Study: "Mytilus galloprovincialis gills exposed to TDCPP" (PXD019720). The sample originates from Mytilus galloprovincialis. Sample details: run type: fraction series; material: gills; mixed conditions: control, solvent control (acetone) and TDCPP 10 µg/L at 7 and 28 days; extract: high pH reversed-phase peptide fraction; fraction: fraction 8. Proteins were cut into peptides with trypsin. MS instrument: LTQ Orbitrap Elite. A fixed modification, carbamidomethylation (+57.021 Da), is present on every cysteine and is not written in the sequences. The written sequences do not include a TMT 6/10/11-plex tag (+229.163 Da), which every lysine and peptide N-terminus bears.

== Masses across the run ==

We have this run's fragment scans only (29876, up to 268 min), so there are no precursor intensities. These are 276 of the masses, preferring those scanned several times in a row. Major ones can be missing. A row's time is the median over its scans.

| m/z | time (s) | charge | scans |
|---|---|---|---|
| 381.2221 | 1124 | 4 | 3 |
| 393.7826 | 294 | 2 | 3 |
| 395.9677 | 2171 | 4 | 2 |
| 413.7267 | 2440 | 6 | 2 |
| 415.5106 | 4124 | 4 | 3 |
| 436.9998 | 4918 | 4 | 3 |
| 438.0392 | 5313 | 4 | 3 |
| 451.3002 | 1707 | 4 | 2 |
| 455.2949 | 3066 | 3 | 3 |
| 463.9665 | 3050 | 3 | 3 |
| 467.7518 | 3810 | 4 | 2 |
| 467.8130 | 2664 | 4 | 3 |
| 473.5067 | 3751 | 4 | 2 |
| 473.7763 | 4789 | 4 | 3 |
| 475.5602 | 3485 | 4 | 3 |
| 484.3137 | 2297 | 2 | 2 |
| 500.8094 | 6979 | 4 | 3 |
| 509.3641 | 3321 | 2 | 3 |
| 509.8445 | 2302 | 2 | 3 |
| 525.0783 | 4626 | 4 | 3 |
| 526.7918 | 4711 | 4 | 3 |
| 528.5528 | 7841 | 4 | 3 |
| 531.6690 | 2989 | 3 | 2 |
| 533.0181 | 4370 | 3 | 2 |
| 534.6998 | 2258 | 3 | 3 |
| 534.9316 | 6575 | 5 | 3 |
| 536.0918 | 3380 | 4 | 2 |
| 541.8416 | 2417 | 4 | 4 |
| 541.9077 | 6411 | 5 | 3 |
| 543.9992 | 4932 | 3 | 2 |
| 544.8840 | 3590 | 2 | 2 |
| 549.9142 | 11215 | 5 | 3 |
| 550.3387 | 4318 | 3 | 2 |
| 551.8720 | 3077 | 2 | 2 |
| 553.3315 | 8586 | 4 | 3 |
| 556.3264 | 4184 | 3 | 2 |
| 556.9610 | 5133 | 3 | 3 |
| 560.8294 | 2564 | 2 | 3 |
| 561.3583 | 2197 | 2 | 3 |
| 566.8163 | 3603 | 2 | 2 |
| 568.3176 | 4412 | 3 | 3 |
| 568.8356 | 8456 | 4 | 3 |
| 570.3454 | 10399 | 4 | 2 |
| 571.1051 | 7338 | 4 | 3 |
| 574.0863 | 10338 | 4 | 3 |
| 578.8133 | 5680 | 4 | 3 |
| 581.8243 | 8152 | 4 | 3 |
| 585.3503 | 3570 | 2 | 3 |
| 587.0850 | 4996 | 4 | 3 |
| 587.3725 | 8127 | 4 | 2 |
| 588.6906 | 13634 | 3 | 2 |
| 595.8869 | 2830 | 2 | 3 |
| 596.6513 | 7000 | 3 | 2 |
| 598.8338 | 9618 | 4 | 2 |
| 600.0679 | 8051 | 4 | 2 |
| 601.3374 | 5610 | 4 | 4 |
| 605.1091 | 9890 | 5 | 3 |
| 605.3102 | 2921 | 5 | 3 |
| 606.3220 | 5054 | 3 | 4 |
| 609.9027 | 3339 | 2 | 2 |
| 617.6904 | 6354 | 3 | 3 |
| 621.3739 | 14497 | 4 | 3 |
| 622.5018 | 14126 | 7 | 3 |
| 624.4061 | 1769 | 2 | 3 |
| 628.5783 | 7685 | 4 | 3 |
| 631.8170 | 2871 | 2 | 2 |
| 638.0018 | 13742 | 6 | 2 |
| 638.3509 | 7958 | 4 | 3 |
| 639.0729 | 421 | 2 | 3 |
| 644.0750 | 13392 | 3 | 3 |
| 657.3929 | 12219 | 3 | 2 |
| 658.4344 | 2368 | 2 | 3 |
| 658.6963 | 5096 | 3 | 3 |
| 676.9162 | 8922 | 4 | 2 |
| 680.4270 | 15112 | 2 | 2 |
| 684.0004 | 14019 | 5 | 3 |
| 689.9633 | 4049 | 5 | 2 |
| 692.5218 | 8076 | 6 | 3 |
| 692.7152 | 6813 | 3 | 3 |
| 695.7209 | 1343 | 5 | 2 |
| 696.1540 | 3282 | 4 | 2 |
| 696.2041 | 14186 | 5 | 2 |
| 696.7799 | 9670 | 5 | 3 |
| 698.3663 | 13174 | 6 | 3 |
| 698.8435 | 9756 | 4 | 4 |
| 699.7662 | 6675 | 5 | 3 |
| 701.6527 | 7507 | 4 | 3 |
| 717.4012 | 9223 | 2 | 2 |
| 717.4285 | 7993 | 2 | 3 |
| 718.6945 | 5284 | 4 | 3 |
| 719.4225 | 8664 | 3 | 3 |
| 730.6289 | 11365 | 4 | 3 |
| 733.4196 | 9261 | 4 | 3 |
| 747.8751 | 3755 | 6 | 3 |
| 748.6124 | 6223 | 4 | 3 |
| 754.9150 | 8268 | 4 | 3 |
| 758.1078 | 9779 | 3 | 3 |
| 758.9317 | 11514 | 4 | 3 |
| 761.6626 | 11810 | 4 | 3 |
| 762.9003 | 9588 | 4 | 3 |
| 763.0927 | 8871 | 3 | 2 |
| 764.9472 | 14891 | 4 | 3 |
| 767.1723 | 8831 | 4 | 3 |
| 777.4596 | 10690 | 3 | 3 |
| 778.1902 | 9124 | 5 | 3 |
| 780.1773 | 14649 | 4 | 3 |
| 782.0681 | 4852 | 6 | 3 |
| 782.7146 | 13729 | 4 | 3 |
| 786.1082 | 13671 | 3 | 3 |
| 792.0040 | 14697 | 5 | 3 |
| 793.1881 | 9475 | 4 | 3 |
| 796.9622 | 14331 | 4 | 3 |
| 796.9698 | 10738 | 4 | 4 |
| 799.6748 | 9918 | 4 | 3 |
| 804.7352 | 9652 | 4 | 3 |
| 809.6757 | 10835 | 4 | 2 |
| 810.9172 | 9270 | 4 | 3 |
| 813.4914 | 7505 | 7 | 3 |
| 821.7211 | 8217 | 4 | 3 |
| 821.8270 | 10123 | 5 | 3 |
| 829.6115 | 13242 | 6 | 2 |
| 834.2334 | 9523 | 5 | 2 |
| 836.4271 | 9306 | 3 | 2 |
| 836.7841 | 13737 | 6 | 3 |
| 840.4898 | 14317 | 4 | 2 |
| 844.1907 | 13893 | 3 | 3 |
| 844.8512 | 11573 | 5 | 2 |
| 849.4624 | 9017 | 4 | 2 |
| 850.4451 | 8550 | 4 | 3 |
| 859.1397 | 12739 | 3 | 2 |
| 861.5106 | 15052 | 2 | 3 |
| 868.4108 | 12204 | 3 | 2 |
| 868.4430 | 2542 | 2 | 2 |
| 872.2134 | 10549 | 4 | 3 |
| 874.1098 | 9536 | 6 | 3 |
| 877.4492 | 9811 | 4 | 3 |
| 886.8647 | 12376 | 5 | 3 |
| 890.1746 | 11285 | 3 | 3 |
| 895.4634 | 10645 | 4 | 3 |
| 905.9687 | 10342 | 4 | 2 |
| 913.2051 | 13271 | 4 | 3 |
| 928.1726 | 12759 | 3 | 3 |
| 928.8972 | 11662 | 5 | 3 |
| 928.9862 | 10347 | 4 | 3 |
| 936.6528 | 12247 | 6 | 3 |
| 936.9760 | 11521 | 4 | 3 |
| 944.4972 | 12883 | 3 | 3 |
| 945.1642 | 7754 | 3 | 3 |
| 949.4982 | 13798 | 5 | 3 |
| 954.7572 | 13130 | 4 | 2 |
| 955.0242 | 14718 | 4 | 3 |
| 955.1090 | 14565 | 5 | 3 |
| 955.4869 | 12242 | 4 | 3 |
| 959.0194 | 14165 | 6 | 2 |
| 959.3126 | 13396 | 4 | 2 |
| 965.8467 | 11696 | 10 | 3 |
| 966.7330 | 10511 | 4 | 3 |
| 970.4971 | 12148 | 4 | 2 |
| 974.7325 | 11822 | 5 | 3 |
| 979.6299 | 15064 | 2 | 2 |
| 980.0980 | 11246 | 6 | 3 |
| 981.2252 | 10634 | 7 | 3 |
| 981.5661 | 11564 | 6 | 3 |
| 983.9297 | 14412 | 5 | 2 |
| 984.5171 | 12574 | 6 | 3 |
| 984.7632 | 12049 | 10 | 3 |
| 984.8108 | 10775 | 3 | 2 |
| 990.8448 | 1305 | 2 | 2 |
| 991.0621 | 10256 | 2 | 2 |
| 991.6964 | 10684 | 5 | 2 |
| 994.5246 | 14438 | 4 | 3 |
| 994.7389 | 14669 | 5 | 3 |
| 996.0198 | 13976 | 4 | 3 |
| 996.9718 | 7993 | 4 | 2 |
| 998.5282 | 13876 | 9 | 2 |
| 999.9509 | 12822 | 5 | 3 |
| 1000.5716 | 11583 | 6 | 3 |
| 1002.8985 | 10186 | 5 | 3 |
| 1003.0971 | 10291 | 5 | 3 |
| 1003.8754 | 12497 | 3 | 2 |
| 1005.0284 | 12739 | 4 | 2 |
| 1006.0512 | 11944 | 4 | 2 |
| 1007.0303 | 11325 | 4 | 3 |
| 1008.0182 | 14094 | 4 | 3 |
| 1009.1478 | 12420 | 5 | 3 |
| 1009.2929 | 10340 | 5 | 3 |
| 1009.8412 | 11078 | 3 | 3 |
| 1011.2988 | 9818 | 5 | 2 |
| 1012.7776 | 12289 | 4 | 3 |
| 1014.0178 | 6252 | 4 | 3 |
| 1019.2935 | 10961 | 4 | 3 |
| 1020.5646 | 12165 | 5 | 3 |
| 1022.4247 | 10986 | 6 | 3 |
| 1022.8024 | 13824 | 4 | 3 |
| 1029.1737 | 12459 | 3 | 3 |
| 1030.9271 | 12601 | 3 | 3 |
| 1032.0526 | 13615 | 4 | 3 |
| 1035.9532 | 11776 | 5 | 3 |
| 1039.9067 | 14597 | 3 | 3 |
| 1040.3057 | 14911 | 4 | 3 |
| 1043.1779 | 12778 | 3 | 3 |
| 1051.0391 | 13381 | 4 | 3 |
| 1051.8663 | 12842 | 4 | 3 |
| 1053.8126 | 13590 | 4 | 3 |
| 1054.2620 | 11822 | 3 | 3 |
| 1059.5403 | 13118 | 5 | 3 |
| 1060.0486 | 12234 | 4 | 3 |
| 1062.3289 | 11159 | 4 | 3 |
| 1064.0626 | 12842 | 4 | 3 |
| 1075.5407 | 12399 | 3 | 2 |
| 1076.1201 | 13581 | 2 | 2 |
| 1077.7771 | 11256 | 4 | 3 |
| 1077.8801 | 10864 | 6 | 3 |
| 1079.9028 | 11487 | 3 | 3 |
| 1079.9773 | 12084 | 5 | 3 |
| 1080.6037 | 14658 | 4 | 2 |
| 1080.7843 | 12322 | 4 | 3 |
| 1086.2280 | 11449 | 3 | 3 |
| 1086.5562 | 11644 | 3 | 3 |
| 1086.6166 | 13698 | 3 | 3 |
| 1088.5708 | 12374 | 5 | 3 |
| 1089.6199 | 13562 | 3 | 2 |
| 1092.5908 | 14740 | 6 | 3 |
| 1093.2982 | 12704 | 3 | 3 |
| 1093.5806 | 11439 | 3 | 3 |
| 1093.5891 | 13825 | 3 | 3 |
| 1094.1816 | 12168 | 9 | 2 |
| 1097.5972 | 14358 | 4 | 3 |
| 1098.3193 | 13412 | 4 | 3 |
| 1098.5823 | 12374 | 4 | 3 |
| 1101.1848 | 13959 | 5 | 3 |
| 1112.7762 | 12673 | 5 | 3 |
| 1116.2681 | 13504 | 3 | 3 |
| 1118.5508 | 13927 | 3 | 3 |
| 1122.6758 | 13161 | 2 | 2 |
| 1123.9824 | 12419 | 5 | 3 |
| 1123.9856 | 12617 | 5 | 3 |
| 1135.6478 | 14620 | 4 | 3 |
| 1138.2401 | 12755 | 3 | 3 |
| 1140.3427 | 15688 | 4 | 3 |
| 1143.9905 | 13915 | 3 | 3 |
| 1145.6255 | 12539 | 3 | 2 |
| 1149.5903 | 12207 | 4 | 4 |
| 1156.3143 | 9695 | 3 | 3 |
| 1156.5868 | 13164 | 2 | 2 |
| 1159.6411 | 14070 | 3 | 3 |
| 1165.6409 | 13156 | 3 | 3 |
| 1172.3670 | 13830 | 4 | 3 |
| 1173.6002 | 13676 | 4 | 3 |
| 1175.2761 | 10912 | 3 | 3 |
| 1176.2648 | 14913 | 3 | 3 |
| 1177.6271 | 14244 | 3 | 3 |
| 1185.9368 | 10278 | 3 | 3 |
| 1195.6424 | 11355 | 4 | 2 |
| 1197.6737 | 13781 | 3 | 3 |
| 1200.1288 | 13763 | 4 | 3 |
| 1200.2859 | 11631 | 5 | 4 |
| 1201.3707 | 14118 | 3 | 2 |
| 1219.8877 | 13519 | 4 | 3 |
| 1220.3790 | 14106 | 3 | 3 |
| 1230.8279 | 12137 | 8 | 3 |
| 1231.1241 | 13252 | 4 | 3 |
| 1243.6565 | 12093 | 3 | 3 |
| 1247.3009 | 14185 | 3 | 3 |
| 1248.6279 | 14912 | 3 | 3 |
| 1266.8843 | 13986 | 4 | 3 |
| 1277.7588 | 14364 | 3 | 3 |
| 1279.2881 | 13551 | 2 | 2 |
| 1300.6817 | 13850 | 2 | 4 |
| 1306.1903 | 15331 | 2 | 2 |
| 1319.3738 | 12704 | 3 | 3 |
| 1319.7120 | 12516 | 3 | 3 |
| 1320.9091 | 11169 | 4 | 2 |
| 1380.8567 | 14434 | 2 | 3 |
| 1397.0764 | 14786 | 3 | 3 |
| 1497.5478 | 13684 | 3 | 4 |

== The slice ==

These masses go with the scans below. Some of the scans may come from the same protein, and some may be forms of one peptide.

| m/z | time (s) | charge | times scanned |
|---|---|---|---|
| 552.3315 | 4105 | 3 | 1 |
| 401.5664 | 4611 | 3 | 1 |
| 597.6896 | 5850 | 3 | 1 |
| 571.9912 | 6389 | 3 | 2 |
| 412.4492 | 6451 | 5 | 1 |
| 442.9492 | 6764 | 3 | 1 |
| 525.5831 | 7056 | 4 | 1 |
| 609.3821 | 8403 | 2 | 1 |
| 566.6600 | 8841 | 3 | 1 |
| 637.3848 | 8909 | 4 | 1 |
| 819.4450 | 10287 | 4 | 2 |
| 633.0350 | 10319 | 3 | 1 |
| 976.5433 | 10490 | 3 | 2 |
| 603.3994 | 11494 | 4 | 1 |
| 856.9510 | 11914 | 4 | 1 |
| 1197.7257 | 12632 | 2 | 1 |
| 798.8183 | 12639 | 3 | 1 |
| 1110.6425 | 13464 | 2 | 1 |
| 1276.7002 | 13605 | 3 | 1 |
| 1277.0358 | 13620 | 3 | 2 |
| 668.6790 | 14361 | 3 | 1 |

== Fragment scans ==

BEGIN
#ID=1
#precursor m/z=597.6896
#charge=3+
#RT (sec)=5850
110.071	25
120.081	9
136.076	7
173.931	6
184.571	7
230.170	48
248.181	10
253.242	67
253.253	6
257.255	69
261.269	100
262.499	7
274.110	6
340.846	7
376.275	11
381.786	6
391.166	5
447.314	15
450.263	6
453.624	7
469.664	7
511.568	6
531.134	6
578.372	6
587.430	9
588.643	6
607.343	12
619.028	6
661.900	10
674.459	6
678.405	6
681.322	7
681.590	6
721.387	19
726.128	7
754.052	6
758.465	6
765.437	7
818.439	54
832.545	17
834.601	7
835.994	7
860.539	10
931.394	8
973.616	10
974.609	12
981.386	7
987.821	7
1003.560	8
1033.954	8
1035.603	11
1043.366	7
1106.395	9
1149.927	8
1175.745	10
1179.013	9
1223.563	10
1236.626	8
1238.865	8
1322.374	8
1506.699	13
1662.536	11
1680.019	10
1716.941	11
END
Top candidate: KSWIPNCAK [99%]
Protein: Dynein axonemal heavy chain (MGAL_10B087308, A0A8B6GAC4)
Assignments:
230.170	cleaved tag
376.275	y(1)
447.314	y(2)
587.430	b(1)
607.343	y(3)
674.459	b(2)
721.387	y(4)
818.439	y(5)
832.545	a(3)
860.539	b(3)
973.616	b(4)

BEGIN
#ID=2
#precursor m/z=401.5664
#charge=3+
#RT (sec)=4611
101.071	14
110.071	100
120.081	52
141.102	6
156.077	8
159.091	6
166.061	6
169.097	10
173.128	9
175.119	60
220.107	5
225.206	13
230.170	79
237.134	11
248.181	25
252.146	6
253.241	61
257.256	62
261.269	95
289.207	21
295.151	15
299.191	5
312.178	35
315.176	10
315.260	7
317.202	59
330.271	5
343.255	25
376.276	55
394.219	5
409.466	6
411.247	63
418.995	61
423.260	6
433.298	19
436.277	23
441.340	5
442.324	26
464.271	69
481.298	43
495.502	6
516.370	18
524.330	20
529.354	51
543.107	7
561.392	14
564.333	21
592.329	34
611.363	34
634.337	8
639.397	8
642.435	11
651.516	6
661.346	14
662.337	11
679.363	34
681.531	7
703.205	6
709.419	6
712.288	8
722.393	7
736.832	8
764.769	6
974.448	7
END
Top candidate: SFQSLVHR [99%]
Protein: Uncharacterized protein (MGAL_10B051142, A0A8B6FGN6)
Assignments:
101.071	immonium Q
110.071	immonium H
120.081	immonium F
175.119	y(1)
230.170	cleaved tag
237.134	int VH
289.207	a(1)
295.151	y(2)-NH3
312.178	y(2)
317.202	b(1)
394.219	y(3)-NH3
411.247	y(3)
436.277	a(2)
464.271	b(2)
524.330	y(4)
564.333	a(3)
592.329	b(3)
611.363	y(5)
661.346	b(4)-H2O
662.337	b(4)-NH3
679.363	b(4)
722.393	y(6)-NH3

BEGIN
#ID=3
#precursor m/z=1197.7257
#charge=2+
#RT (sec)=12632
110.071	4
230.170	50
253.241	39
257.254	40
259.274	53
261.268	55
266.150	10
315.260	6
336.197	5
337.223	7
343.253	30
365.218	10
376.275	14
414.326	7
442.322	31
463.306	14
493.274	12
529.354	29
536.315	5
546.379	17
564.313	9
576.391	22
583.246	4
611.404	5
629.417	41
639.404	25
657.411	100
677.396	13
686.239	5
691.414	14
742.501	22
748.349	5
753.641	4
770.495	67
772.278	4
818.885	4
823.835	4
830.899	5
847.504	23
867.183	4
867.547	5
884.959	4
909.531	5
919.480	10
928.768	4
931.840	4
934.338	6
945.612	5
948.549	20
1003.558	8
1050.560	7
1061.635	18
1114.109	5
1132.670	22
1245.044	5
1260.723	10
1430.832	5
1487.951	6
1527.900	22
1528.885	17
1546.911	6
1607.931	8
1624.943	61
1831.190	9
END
Top candidate: LVSQLPPAVQALTGVDLSK [99%]
Protein: Flotillin (MGAL_10B055719, A0A8B6CV11)
Assignments:
230.170	cleaved tag
266.150	int PPA
315.260	a(1)
343.253	b(1)
365.218	int PPAV
376.275	y(1)
414.326	a(2)
442.322	b(2)
463.306	y(2)
493.274	int PPAVQ
529.354	b(3)
564.313	int PPAVQA
576.391	y(3)
629.417	a(4)
639.404	b(4)-H2O
657.411	b(4)
691.414	y(4)
742.501	a(5)
770.495	b(5)
847.504	y(6)
867.547	b(6)
948.549	y(7)
1061.635	y(8)
1132.670	y(9)
1260.723	y(10)
1430.832	y(12)
1527.900	y(13)
1607.931	y(14)-NH3
1624.943	y(14)

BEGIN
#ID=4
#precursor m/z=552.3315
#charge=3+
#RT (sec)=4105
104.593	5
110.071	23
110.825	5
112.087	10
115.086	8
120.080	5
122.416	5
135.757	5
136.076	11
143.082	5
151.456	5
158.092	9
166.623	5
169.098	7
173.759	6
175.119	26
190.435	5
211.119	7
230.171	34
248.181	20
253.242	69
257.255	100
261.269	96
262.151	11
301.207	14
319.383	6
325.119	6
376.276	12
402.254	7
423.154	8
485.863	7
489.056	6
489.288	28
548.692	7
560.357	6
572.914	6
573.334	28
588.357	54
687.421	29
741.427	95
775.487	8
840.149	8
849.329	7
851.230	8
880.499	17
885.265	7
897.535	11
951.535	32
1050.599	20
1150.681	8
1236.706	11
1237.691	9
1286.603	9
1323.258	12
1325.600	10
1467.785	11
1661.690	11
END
Top candidate: ATSVVARPAPLTSR [99%]
Protein: Uncharacterized protein (MGAL_10B029061, A0A8B6CEW4)
Assignments:
112.087	immonium R-NH3
158.092	y(1)-NH3
175.119	y(1)
230.171	cleaved tag
262.151	y(2)
301.207	b(1)
402.254	b(2)
489.288	b(3)
560.357	a(4)
573.334	y(5)
588.357	b(4)
687.421	b(5)
741.427	y(7)
880.499	y(8)-NH3
897.535	y(8)
951.535	y(9)-NH3
1050.599	y(10)-NH3
1236.706	y(12)-NH3

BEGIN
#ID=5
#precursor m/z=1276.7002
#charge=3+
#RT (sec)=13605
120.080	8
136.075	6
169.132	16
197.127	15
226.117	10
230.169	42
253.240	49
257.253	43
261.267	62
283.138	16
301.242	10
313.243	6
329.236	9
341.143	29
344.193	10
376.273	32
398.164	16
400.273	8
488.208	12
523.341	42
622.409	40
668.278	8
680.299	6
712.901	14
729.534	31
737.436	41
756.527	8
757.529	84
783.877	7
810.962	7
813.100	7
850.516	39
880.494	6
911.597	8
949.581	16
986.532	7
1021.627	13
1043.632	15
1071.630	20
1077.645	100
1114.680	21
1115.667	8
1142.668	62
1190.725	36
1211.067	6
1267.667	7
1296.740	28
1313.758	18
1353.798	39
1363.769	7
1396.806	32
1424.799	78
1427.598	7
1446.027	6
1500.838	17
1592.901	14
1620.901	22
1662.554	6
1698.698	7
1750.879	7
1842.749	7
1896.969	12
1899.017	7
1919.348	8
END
Top candidate: VAKPGCAPGQPVFYGPQDFYIGAVIDVFK [99%]
Protein: EF-hand domain-containing protein 1 (MGAL_10B034900, A0A8B6DR40)
Assignments:
120.080	immonium F
136.075	immonium Y
169.132	int PV-CO
197.127	int PV
226.117	int QP
230.169	cleaved tag
283.138	int PGQ
301.242	a(1)
329.236	b(1)
341.143	int PQD
344.193	int PVF
376.273	y(1)
398.164	int GPQD
400.273	b(2)
488.208	int PQDF
523.341	y(2)
622.409	y(3)
712.901	b(10) 2+
729.534	a(3)
737.436	y(4)
757.529	b(3)
810.962	b(12) 2+
850.516	y(5)
911.597	b(5)
949.581	y(6)
1043.632	a(6)
1071.630	b(6)
1077.645	y(8)
1142.668	b(7)
1190.725	y(9)
1296.740	b(9)
1353.798	y(10)
1396.806	a(10)
1424.799	b(10)

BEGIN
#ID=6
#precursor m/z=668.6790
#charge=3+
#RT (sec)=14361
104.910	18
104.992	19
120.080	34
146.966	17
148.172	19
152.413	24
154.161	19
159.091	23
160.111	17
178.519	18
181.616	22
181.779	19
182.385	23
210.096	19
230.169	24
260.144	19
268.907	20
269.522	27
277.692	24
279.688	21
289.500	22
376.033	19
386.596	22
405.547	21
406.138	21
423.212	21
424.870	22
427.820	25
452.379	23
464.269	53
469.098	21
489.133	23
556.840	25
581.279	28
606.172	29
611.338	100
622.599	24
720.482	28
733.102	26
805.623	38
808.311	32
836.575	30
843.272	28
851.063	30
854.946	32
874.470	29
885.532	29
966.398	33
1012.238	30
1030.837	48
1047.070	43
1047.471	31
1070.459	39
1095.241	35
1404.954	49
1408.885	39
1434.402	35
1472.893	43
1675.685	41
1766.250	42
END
Top candidate: FSFPLLSSWEYGWR [45%]
Protein: Sperm microtubule inner protein 1 C-terminal domain-containing protein (MGAL_10B024071, A0A8B6G6D6), if the peptide is right
Assignments:
120.080	immonium F
159.091	immonium W
230.169	cleaved tag
464.269	b(2)
581.279	y(4)
611.338	b(3)
966.398	y(7)-NH3
1070.459	y(8)

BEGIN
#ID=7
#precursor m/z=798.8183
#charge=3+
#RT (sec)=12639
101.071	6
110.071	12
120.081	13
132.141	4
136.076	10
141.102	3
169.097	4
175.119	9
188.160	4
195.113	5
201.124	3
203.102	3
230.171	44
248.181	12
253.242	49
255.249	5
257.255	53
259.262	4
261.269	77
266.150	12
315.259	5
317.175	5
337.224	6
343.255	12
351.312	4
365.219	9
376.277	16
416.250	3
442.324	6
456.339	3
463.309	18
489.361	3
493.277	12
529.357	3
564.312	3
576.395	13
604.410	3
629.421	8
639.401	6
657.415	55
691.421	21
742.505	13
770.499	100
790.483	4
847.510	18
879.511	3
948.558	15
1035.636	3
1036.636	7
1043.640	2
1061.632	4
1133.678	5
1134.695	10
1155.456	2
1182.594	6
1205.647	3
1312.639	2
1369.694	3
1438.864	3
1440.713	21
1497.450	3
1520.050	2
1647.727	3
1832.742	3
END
Same neutral mass as scan 3, at another charge and at about the same time. Recurring here: scan 3's b(4), b(5), y(1), y(2), y(3), y(4), y(6) and y(7).
Top candidate: LVSQLPPAVQALTGVDLSK [99%]
Protein: Flotillin (MGAL_10B055719, A0A8B6CV11)
Assignments:
101.071	immonium Q
230.171	cleaved tag
266.150	int PPA
315.259	a(1)
343.255	b(1)
365.219	int PPAV
376.277	y(1)
442.324	b(2)
463.309	y(2)
493.277	int PPAVQ
529.357	b(3)
564.312	int PPAVQA
576.395	y(3)
629.421	a(4)
639.401	b(4)-H2O
657.415	b(4)
691.421	y(4)
742.505	a(5)
770.499	b(5)
790.483	y(5)
847.510	y(6)
948.558	y(7)
1035.636	b(8)
1043.640	y(8)-H2O

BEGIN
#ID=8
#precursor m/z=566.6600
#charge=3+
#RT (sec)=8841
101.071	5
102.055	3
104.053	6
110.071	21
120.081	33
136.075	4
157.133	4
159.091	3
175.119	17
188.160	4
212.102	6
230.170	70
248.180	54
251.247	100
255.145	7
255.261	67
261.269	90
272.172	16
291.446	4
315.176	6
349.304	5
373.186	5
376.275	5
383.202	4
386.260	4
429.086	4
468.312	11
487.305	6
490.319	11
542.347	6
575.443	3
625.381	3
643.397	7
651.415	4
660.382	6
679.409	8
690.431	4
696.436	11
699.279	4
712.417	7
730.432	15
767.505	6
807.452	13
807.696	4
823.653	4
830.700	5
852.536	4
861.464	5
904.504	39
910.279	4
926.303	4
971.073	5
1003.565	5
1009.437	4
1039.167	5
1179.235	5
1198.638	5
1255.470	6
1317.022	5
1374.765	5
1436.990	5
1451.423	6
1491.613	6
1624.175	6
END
Top candidate: VVNTSMFSINK [90%]
Protein: Calpain-5 (MGAL_10B035565, A0A8B6C5I5)
Assignments:
104.053	immonium M
120.081	immonium F
230.170	cleaved tag
376.275	y(1)
490.319	y(2)
542.347	b(3)
625.381	b(4)-H2O
643.397	b(4)
690.431	y(4)
712.417	b(5)-H2O
730.432	b(5)
861.464	b(6)

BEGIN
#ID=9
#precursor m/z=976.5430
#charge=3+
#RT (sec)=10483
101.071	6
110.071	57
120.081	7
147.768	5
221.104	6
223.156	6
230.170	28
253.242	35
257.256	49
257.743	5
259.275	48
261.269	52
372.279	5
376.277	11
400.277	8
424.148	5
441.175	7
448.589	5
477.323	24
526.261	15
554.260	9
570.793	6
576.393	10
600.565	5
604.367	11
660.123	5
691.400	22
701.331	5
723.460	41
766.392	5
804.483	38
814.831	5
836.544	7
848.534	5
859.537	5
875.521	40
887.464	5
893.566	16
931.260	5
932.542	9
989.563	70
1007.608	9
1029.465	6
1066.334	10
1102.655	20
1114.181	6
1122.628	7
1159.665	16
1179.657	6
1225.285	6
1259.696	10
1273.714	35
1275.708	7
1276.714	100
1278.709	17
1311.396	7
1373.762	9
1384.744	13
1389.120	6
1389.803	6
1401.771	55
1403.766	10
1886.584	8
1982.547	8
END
Top candidate: GLGFSIAGGIGNQHIPGDNGIFVTK [99%]
Protein: Disks large protein 1 (MGAL_10B041582, A0A8B6ENN7)
Assignments:
101.071	immonium Q
110.071	immonium H
120.081	immonium F
230.170	cleaved tag
372.279	a(2)
376.277	y(1)
400.277	b(2)
441.175	int PGDNG
477.323	y(2)
554.260	int PGDNGI
576.393	y(3)
604.367	b(4)
691.400	b(5)
723.460	y(4)
804.483	b(6)
836.544	y(5)
875.521	b(7)
893.566	y(6)
932.542	b(8)
989.563	b(9)
1007.608	y(7)
1102.655	b(10)
1122.628	y(8)
1159.665	b(11)
1179.657	y(9)
1259.696	y(10)-NH3
1273.714	b(12)
1276.714	y(10)
1384.744	b(13)-NH3
1389.803	y(11)
1401.771	b(13)

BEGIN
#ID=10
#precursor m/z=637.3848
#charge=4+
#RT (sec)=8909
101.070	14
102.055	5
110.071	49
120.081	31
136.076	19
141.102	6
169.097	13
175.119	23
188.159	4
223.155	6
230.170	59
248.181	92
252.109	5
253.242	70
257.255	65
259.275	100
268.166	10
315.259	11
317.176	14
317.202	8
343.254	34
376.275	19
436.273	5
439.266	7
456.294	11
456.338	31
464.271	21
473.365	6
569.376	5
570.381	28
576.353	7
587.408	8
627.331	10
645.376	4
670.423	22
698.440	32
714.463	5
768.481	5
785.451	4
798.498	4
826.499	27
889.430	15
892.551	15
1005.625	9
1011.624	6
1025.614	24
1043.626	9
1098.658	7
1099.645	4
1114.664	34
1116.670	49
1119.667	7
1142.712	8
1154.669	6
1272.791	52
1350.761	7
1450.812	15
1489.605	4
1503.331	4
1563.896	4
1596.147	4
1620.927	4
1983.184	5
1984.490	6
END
Top candidate: ILNQQLTNHIKDTLPALR [99%]
Protein: dynamin GTPase (MGAL_10B034037, A0A8B6FL00)
Assignments:
101.070	immonium Q
110.071	immonium H
175.119	y(1)
230.170	cleaved tag
315.259	a(1)
343.254	b(1)
439.266	y(4)-NH3
456.294	y(4)
456.338	b(2)
569.376	y(5)
570.381	b(3)
670.423	y(6)
698.440	b(4)
785.451	y(7)
798.498	a(5)
826.499	b(5)
1142.712	y(8)
1154.669	b(8)

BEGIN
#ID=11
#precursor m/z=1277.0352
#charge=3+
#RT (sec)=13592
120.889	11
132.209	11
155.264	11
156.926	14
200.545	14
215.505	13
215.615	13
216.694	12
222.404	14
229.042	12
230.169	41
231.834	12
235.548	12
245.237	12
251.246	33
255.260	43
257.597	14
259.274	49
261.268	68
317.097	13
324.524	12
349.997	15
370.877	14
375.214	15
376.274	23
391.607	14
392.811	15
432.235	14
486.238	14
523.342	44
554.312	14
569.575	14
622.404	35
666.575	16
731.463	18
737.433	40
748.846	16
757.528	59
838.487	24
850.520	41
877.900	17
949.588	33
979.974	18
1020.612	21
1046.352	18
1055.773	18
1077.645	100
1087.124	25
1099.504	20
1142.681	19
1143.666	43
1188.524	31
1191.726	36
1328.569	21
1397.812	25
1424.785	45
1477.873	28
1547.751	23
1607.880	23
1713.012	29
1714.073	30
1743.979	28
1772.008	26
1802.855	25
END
Top candidate: VAKPGCAPGQPVFYGPQDFYIGAVIDVFK via the M+1 peak [90%]
Protein: EF-hand domain-containing protein 1 (MGAL_10B034900, A0A8B6DR40)
Assignments:
230.169	cleaved tag
376.274	y(1)
523.342	y(2)
622.404	y(3)
737.433	y(4)
757.528	b(3)
850.520	y(5)
949.588	y(6)
1020.612	y(7)
1077.645	y(8)
1142.681	b(7)
1424.785	b(10)

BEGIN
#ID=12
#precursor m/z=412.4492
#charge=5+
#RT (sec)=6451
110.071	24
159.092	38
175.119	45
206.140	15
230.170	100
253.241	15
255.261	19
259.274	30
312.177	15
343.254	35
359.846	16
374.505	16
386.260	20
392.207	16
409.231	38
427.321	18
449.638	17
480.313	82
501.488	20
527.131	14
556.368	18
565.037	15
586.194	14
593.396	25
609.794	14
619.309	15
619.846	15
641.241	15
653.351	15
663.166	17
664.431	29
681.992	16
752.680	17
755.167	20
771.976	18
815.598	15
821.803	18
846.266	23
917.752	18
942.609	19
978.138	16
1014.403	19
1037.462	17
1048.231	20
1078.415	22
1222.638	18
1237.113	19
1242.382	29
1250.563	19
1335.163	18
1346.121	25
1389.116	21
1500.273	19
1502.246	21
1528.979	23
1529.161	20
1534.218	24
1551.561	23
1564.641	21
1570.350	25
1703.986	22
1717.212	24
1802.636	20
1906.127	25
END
Top candidate: LHIAWTPKPFPHR [99%]
Protein: Dynein axonemal heavy chain (MGAL_10B087308, A0A8B6GAC4)
Assignments:
110.071	immonium H
159.092	immonium W
175.119	y(1)
230.170	cleaved tag
312.177	y(2)
343.254	b(1)
392.207	y(3)-NH3
409.231	y(3)
480.313	b(2)
556.368	int TPK
593.396	b(3)
653.351	y(5)
664.431	b(4)

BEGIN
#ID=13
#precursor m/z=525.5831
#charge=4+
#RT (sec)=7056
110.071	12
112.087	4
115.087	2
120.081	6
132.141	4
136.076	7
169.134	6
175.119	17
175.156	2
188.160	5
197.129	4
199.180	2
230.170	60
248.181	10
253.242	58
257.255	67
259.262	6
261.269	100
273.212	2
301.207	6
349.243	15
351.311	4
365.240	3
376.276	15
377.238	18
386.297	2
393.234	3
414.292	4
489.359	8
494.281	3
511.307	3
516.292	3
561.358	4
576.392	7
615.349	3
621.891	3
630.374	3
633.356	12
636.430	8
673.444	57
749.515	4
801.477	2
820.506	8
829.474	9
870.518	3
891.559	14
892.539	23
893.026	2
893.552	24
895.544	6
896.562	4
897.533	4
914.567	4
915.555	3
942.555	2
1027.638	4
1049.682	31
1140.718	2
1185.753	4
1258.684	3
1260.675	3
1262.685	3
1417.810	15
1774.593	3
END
Top candidate: YTRPVIILGPLKDR [90%]
Protein: Disks large protein 1 (MGAL_10B041582, A0A8B6ENN7)
Assignments:
112.087	immonium R-NH3
136.076	immonium Y
175.119	y(1)
230.170	cleaved tag
365.240	a(1)
393.234	b(1)
494.281	b(2)
621.891	b(9) 2+
630.374	y(3)-NH3
633.356	b(3)-NH3
829.474	b(5)-NH3
897.533	y(6)-NH3
914.567	y(6)
942.555	b(6)-NH3
1027.638	y(7)
1140.718	y(8)
1185.753	b(8)

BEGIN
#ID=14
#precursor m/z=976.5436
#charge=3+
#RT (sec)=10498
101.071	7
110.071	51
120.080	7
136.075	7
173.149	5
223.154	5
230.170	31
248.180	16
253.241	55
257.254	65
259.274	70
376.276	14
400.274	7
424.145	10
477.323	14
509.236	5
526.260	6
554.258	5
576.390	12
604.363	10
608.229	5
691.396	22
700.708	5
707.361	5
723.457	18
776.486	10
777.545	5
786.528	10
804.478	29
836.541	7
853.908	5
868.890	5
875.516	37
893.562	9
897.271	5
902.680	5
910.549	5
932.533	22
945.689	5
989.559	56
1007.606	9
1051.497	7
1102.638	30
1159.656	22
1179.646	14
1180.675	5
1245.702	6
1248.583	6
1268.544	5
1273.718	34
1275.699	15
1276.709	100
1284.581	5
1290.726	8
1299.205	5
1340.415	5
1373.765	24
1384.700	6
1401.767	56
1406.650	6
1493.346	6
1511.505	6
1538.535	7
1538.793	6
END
Same precursor as scan 9 and at about the same time. Recurring here: that scan's y(2), y(3), y(4), y(5), y(6), y(7), y(9) and y(10).
Top candidate: GLGFSIAGGIGNQHIPGDNGIFVTK [99%]
Protein: Disks large protein 1 (MGAL_10B041582, A0A8B6ENN7)
Assignments:
101.071	immonium Q
110.071	immonium H
120.080	immonium F
230.170	cleaved tag
376.276	y(1)
400.274	b(2)
477.323	y(2)
554.258	int PGDNGI
576.390	y(3)
604.363	b(4)
691.396	b(5)
723.457	y(4)
776.486	a(6)
804.478	b(6)
836.541	y(5)
875.516	b(7)
893.562	y(6)
932.533	b(8)
989.559	b(9)
1007.606	y(7)
1102.638	b(10)
1159.656	b(11)
1179.646	y(9)
1273.718	b(12)
1276.709	y(10)
1373.765	a(13)
1401.767	b(13)

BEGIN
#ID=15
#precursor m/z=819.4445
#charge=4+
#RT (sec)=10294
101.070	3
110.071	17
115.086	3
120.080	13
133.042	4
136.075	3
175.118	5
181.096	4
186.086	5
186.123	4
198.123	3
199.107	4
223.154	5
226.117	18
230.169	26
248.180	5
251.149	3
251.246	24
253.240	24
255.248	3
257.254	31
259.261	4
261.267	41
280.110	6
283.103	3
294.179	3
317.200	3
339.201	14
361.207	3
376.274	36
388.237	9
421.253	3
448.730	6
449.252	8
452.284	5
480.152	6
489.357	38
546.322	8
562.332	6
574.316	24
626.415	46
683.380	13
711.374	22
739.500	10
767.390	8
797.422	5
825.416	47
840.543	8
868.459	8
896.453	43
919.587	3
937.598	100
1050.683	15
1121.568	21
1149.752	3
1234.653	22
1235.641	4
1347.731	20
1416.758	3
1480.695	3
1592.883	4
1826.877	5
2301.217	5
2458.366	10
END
Top candidate: SAWHNAPQLLCFGDGQNVIPTIHIK [99%]
Protein: Adenylate kinase (MGAL_10B025828, A0A8B6CT20)
Assignments:
101.070	immonium Q
110.071	immonium H
120.080	immonium F
133.042	immonium C(cam)
181.096	int PT-H2O
186.086	int NA
198.123	int PQ-CO
199.107	int PT
223.154	int IH-CO
226.117	int PQ
230.169	cleaved tag
251.149	int IH
317.200	b(1)
339.201	int PQL
376.274	y(1)
388.237	b(2)
448.730	b(6) 2+
452.284	int PQLL
480.152	int CFGD
489.357	y(2)
546.322	a(3)
562.332	int PTIHI
574.316	b(3)
626.415	y(3)
683.380	a(4)
711.374	b(4)
739.500	y(4)
797.422	a(5)
825.416	b(5)
840.543	y(5)
868.459	a(6)
896.453	b(6)
919.587	y(6)-H2O
937.598	y(6)
1050.683	y(7)
1121.568	b(8)
1149.752	y(8)
1234.653	b(9)
1347.731	b(10)
1826.877	b(14)

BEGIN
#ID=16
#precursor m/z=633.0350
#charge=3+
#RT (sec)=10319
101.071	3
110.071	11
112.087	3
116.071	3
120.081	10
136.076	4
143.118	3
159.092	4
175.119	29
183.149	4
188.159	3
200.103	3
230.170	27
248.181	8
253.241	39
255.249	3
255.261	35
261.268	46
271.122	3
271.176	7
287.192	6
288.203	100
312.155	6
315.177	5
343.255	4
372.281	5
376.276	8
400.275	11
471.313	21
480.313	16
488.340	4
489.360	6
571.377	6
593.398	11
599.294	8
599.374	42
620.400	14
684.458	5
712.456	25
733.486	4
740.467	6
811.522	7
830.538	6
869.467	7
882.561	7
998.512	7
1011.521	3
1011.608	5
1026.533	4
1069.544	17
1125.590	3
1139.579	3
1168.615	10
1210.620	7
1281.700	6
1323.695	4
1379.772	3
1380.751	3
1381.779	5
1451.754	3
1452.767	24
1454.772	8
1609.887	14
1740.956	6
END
Top candidate: GLAQLVAEMRPVDLR [99%]
Protein: Sperm microtubule inner protein 1 C-terminal domain-containing protein (MGAL_10B024071, A0A8B6G6D6)
Assignments:
101.071	immonium Q
112.087	immonium R-NH3
175.119	y(1)
200.103	int AQ
230.170	cleaved tag
271.176	y(2)-NH3
287.192	b(1)
288.203	y(2)
312.155	int PVD
372.281	a(2)
400.275	b(2)
471.313	b(3)
571.377	a(4)
599.374	b(4)
684.458	a(5)
712.456	b(5)
811.522	b(6)
869.467	y(7)-NH3
882.561	b(7)
998.512	y(8)-NH3
1011.608	b(8)
1069.544	y(9)-NH3
1168.615	y(10)-NH3
1609.887	b(13)

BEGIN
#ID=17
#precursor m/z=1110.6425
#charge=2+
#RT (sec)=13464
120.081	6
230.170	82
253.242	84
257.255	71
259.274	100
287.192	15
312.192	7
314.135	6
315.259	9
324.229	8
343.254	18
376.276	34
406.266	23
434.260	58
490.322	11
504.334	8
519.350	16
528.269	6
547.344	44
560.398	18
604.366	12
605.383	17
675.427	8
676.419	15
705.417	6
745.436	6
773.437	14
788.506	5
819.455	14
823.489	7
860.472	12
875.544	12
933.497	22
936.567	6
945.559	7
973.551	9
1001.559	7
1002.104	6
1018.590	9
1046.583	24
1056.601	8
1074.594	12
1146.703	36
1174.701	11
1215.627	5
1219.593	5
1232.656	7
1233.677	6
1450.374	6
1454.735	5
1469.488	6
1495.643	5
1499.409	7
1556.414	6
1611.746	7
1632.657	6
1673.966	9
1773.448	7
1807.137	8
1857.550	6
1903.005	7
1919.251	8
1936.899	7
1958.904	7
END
Top candidate: IFNTNNLWISLDAIK [99%]
Protein: UTP--glucose-1-phosphate uridylyltransferase (MGAL_10B071031, A0A8B6ET33)
Assignments:
120.081	immonium F
230.170	cleaved tag
315.259	a(1)
343.254	b(1)
376.276	y(1)
490.322	b(2)
560.398	y(3)
604.366	b(3)
675.427	y(4)
705.417	b(4)
788.506	y(5)
819.455	b(5)
875.544	y(6)
933.497	b(6)
1018.590	a(7)
1046.583	b(7)
1174.701	y(8)
1215.627	b(8)-NH3
1232.656	b(8)
Probably mixed in: GFLPESLTPLLFATQK, 2+, precursor 1110.66. Ions: b(2) 434.260, y(2) 504.334, b(3) 547.344, y(3) 605.383, y(4) 676.419, b(5) 773.437, y(5) 823.489, b(6) 860.472, y(6) 936.567, b(7) 973.551, y(8) 1146.703, y(13) 1673.966

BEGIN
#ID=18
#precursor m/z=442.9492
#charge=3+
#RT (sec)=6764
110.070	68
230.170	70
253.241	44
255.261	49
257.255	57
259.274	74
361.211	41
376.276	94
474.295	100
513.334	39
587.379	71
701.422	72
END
Top candidate: MLLNLHK [95%]
Protein: 26S proteasome non-ATPase regulatory subunit 14 (MGAL_10B027630, A0A8B6D262)
Assignments:
110.070	immonium H
230.170	cleaved tag
361.211	b(1)
376.276	y(1)
474.295	b(2)
513.334	y(2)
587.379	b(3)
701.422	b(4)

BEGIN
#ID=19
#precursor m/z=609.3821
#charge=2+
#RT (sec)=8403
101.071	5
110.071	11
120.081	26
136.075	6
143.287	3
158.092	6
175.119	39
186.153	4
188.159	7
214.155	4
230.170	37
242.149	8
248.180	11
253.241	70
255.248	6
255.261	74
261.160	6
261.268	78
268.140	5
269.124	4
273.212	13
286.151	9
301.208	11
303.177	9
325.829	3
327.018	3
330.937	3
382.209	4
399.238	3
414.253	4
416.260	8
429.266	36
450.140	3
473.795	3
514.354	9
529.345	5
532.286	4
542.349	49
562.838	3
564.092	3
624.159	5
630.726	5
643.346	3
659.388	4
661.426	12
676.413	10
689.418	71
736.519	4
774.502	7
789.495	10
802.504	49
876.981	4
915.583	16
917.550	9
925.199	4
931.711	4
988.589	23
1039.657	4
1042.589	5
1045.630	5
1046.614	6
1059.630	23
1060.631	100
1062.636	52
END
Top candidate: AQLFLLQR [99%]
Protein: Uncharacterized protein (MGAL_10B026103, A0A8B6G582)
Assignments:
101.071	immonium Q
120.081	immonium F
158.092	y(1)-NH3
175.119	y(1)
230.170	cleaved tag
273.212	a(1)
286.151	y(2)-NH3
301.208	b(1)
303.177	y(2)
399.238	y(3)-NH3
416.260	y(3)
429.266	b(2)
514.354	a(3)
529.345	y(4)
542.349	b(3)
659.388	y(5)-NH3
661.426	a(4)
676.413	y(5)
689.418	b(4)
774.502	a(5)
789.495	y(6)
802.504	b(5)
915.583	b(6)
917.550	y(7)

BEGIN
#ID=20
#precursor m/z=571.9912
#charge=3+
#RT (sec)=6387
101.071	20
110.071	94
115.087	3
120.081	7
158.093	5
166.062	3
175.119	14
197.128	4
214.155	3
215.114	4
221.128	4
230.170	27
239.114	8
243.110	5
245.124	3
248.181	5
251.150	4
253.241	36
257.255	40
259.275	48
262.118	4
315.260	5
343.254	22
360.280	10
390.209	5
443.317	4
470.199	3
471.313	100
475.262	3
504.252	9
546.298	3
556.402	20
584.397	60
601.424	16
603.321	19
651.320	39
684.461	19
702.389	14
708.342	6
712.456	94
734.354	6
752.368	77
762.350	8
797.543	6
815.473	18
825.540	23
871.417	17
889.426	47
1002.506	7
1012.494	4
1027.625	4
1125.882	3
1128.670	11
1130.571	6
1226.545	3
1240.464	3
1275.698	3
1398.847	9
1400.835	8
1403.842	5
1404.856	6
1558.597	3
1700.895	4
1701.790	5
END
Top candidate: LQLQIHTFNQSR [99%]
Protein: UTP--glucose-1-phosphate uridylyltransferase (MGAL_10B071031, A0A8B6ET33)
Assignments:
101.071	immonium Q
110.071	immonium H
120.081	immonium F
158.093	y(1)-NH3
175.119	y(1)
215.114	int NQ-CO
230.170	cleaved tag
239.114	int HT
243.110	int NQ
245.124	y(2)-NH3
251.150	int IH
262.118	int FN
315.260	a(1)
343.254	b(1)
390.209	y(3)
443.317	a(2)
471.313	b(2)
504.252	y(4)
556.402	a(3)
584.397	b(3)
651.320	y(5)
684.461	a(4)
712.456	b(4)
734.354	y(6)-H2O
752.368	y(6)
797.543	a(5)
825.540	b(5)
871.417	y(7)-H2O
889.426	y(7)
1002.506	y(8)
1130.571	y(9)
Probably mixed in: KTLVLVGASGVGR, 3+, precursor 572.37. Ions: y(5) 475.262, y(6) 546.298, y(7) 603.321, y(8) 702.389, y(9) 815.473, y(11) 1027.625, y(12) 1128.670

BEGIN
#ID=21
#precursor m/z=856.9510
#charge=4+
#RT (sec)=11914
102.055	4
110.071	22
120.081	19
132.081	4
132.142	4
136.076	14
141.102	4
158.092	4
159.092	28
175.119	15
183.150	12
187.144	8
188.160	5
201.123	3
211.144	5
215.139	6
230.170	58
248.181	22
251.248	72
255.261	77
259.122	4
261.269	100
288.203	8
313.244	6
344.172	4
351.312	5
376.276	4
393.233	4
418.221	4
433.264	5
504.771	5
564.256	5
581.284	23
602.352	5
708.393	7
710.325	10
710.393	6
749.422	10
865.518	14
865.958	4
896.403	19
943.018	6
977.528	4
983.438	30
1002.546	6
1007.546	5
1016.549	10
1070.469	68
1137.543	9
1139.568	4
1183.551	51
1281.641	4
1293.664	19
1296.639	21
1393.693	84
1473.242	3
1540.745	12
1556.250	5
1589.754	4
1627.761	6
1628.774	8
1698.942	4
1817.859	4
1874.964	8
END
Top candidate: YKDSPEDKFSFPLLSSWEYGWR [99%]
Protein: Sperm microtubule inner protein 1 C-terminal domain-containing protein (MGAL_10B024071, A0A8B6G6D6)
Assignments:
102.055	immonium E
120.081	immonium F
136.076	immonium Y
158.092	y(1)-NH3
159.092	immonium W
175.119	y(1)
183.150	int PL-CO
201.123	int LS
211.144	int PL
230.170	cleaved tag
344.172	y(2)-NH3
393.233	b(1)
418.221	y(3)
433.264	b(3) 2+
564.256	y(4)-NH3
581.284	y(4)
710.325	y(5)
710.393	b(12) 3+
865.518	b(3)
896.403	y(6)
943.018	b(10) 2+
983.438	y(7)
1007.546	b(11)-H2O 2+
1016.549	b(11) 2+
1070.469	y(8)
1183.551	y(9)
1293.664	b(7)
1296.639	y(10)
1393.693	y(11)
1540.745	y(12)

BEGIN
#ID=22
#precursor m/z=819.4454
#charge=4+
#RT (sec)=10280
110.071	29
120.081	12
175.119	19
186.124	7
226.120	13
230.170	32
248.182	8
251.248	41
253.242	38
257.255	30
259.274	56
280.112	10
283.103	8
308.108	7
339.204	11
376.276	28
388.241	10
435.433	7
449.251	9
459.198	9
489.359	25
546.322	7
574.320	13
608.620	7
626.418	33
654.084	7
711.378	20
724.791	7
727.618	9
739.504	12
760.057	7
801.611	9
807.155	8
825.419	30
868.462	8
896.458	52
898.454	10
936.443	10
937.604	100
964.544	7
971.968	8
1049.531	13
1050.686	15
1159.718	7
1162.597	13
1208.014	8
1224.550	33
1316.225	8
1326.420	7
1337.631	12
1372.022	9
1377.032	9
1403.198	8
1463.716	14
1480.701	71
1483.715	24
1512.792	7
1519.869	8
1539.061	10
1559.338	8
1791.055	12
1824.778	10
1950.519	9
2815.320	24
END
The same precursor as scan 15 and at about the same time. Recurring here: that scan's b(5), b(6), y(1), y(2), y(3), y(4), y(6) and y(7).
Top candidate: SAWHNAPQLLCFGDGQNVIPTIHIK [90%]
Protein: Adenylate kinase (MGAL_10B025828, A0A8B6CT20)
Assignments:
110.071	immonium H
120.081	immonium F
230.170	cleaved tag
339.204	int PQL
376.276	y(1)
388.241	b(2)
449.251	int PTIH
489.359	y(2)
546.322	a(3)
574.320	b(3)
626.418	y(3)
711.378	b(4)
739.504	y(4)
825.419	b(5)
868.462	a(6)
896.458	b(6)
937.604	y(6)
1050.686	y(7)
Probably mixed in: ALGCMSSLIWDR, 2+, precursor 819.42. Ions: y(1) 175.119, b(7) 936.443, b(8) 1049.531, y(10) 1224.550, y(11) 1337.631, b(11) 1463.716

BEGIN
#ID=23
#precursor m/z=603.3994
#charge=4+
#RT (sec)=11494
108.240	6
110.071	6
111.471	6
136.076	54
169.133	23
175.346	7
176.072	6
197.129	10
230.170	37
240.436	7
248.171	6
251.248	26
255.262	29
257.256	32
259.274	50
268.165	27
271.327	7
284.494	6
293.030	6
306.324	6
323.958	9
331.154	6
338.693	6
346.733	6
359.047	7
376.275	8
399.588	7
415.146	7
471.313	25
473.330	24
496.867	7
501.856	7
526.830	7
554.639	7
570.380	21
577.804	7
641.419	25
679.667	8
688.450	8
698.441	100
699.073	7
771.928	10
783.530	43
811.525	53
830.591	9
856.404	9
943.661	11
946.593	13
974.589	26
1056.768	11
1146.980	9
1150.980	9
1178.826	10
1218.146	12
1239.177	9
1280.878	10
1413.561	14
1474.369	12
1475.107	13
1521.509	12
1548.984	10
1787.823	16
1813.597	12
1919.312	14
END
Top candidate: LQVAGLYPVAILIKPK [99%]
Protein: Disks large protein 1 (MGAL_10B041582, A0A8B6ENN7)
Assignments:
136.076	immonium Y
230.170	cleaved tag
268.165	int PVA
376.275	y(1)
471.313	b(2)
473.330	y(2)
570.380	b(3)
641.419	b(4)
698.441	b(5)
783.530	a(6)
811.525	b(6)
830.591	y(3)
943.661	y(4)
946.593	a(7)
974.589	b(7)

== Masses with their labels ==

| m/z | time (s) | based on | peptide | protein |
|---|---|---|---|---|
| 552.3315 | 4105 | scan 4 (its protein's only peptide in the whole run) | ATSVVARPAPLTSR | Uncharacterized protein (A0A8B6CEW4) (rests on one peptide) |
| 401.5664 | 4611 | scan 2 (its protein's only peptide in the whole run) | SFQSLVHR | Uncharacterized protein (A0A8B6FGN6) (rests on one peptide) |
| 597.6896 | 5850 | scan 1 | KSWIPNCAK | Dynein axonemal heavy chain (A0A8B6GAC4) |
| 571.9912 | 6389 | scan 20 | LQLQIHTFNQSR | UTP--glucose-1-phosphate uridylyltransferase (A0A8B6ET33) |
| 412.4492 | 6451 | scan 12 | LHIAWTPKPFPHR | Dynein axonemal heavy chain (A0A8B6GAC4) |
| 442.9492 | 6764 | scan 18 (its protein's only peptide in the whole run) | MLLNLHK | 26S proteasome non-ATPase regulatory subunit 14 (A0A8B6D262) (rests on one peptide) |
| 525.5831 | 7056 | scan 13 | YTRPVIILGPLKDR | Disks large protein 1 (A0A8B6ENN7) |
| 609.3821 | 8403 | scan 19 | AQLFLLQR | Uncharacterized protein (A0A8B6G582) |
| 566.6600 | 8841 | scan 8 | VVNTSMFSINK | Calpain-5 (A0A8B6C5I5) |
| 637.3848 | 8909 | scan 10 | ILNQQLTNHIKDTLPALR | dynamin GTPase (A0A8B6FL00) |
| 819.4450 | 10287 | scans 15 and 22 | SAWHNAPQLLCFGDGQNVIPTIHIK | Adenylate kinase (A0A8B6CT20) |
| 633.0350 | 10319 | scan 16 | GLAQLVAEMRPVDLR | Sperm microtubule inner protein 1 C-terminal domain-containing protein (A0A8B6G6D6) |
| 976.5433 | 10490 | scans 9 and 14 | GLGFSIAGGIGNQHIPGDNGIFVTK | Disks large protein 1 (A0A8B6ENN7) |
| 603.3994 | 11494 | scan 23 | LQVAGLYPVAILIKPK | Disks large protein 1 (A0A8B6ENN7) |
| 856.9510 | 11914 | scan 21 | YKDSPEDKFSFPLLSSWEYGWR | Sperm microtubule inner protein 1 C-terminal domain-containing protein (A0A8B6G6D6) |
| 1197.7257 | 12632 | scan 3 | LVSQLPPAVQALTGVDLSK | Flotillin (A0A8B6CV11) |
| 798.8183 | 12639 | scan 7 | LVSQLPPAVQALTGVDLSK | Flotillin (A0A8B6CV11) |
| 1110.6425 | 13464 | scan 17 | IFNTNNLWISLDAIK | UTP--glucose-1-phosphate uridylyltransferase (A0A8B6ET33) |
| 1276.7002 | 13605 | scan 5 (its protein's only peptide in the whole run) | VAKPGCAPGQPVFYGPQDFYIGAVIDVFK | EF-hand domain-containing protein 1 (A0A8B6DR40) (rests on one peptide) |
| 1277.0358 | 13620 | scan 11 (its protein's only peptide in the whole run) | VAKPGCAPGQPVFYGPQDFYIGAVIDVFK via the M+1 peak | EF-hand domain-containing protein 1 (A0A8B6DR40) (rests on one peptide) |
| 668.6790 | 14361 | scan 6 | FSFPLLSSWEYGWR (only a guess) | Sperm microtubule inner protein 1 C-terminal domain-containing protein (A0A8B6G6D6), if the peptide is right |

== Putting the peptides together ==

- Scans 1 and 12: 2 peptides of Dynein axonemal heavy chain (MGAL_10B087308, A0A8B6GAC4). These scans cover residues 255-267 and 348-356 of its 722 residues.
- Scans 9, 13, 14 and 23: 3 peptides of Disks large protein 1 (MGAL_10B041582, A0A8B6ENN7). These scans cover residues 191-215, 600-613 and 705-720 of its 791 residues.
- Scans 16 and 21: 2 peptides of Sperm microtubule inner protein 1 C-terminal domain-containing protein (MGAL_10B024071, A0A8B6G6D6). These scans cover residues 95-109 and 133-154 of its 193 residues. Scan 6 may belong here too.
- Scans 17 and 20: 2 peptides of UTP--glucose-1-phosphate uridylyltransferase (MGAL_10B071031, A0A8B6ET33). These scans cover residues 195-206 and 336-350 of its 518 residues.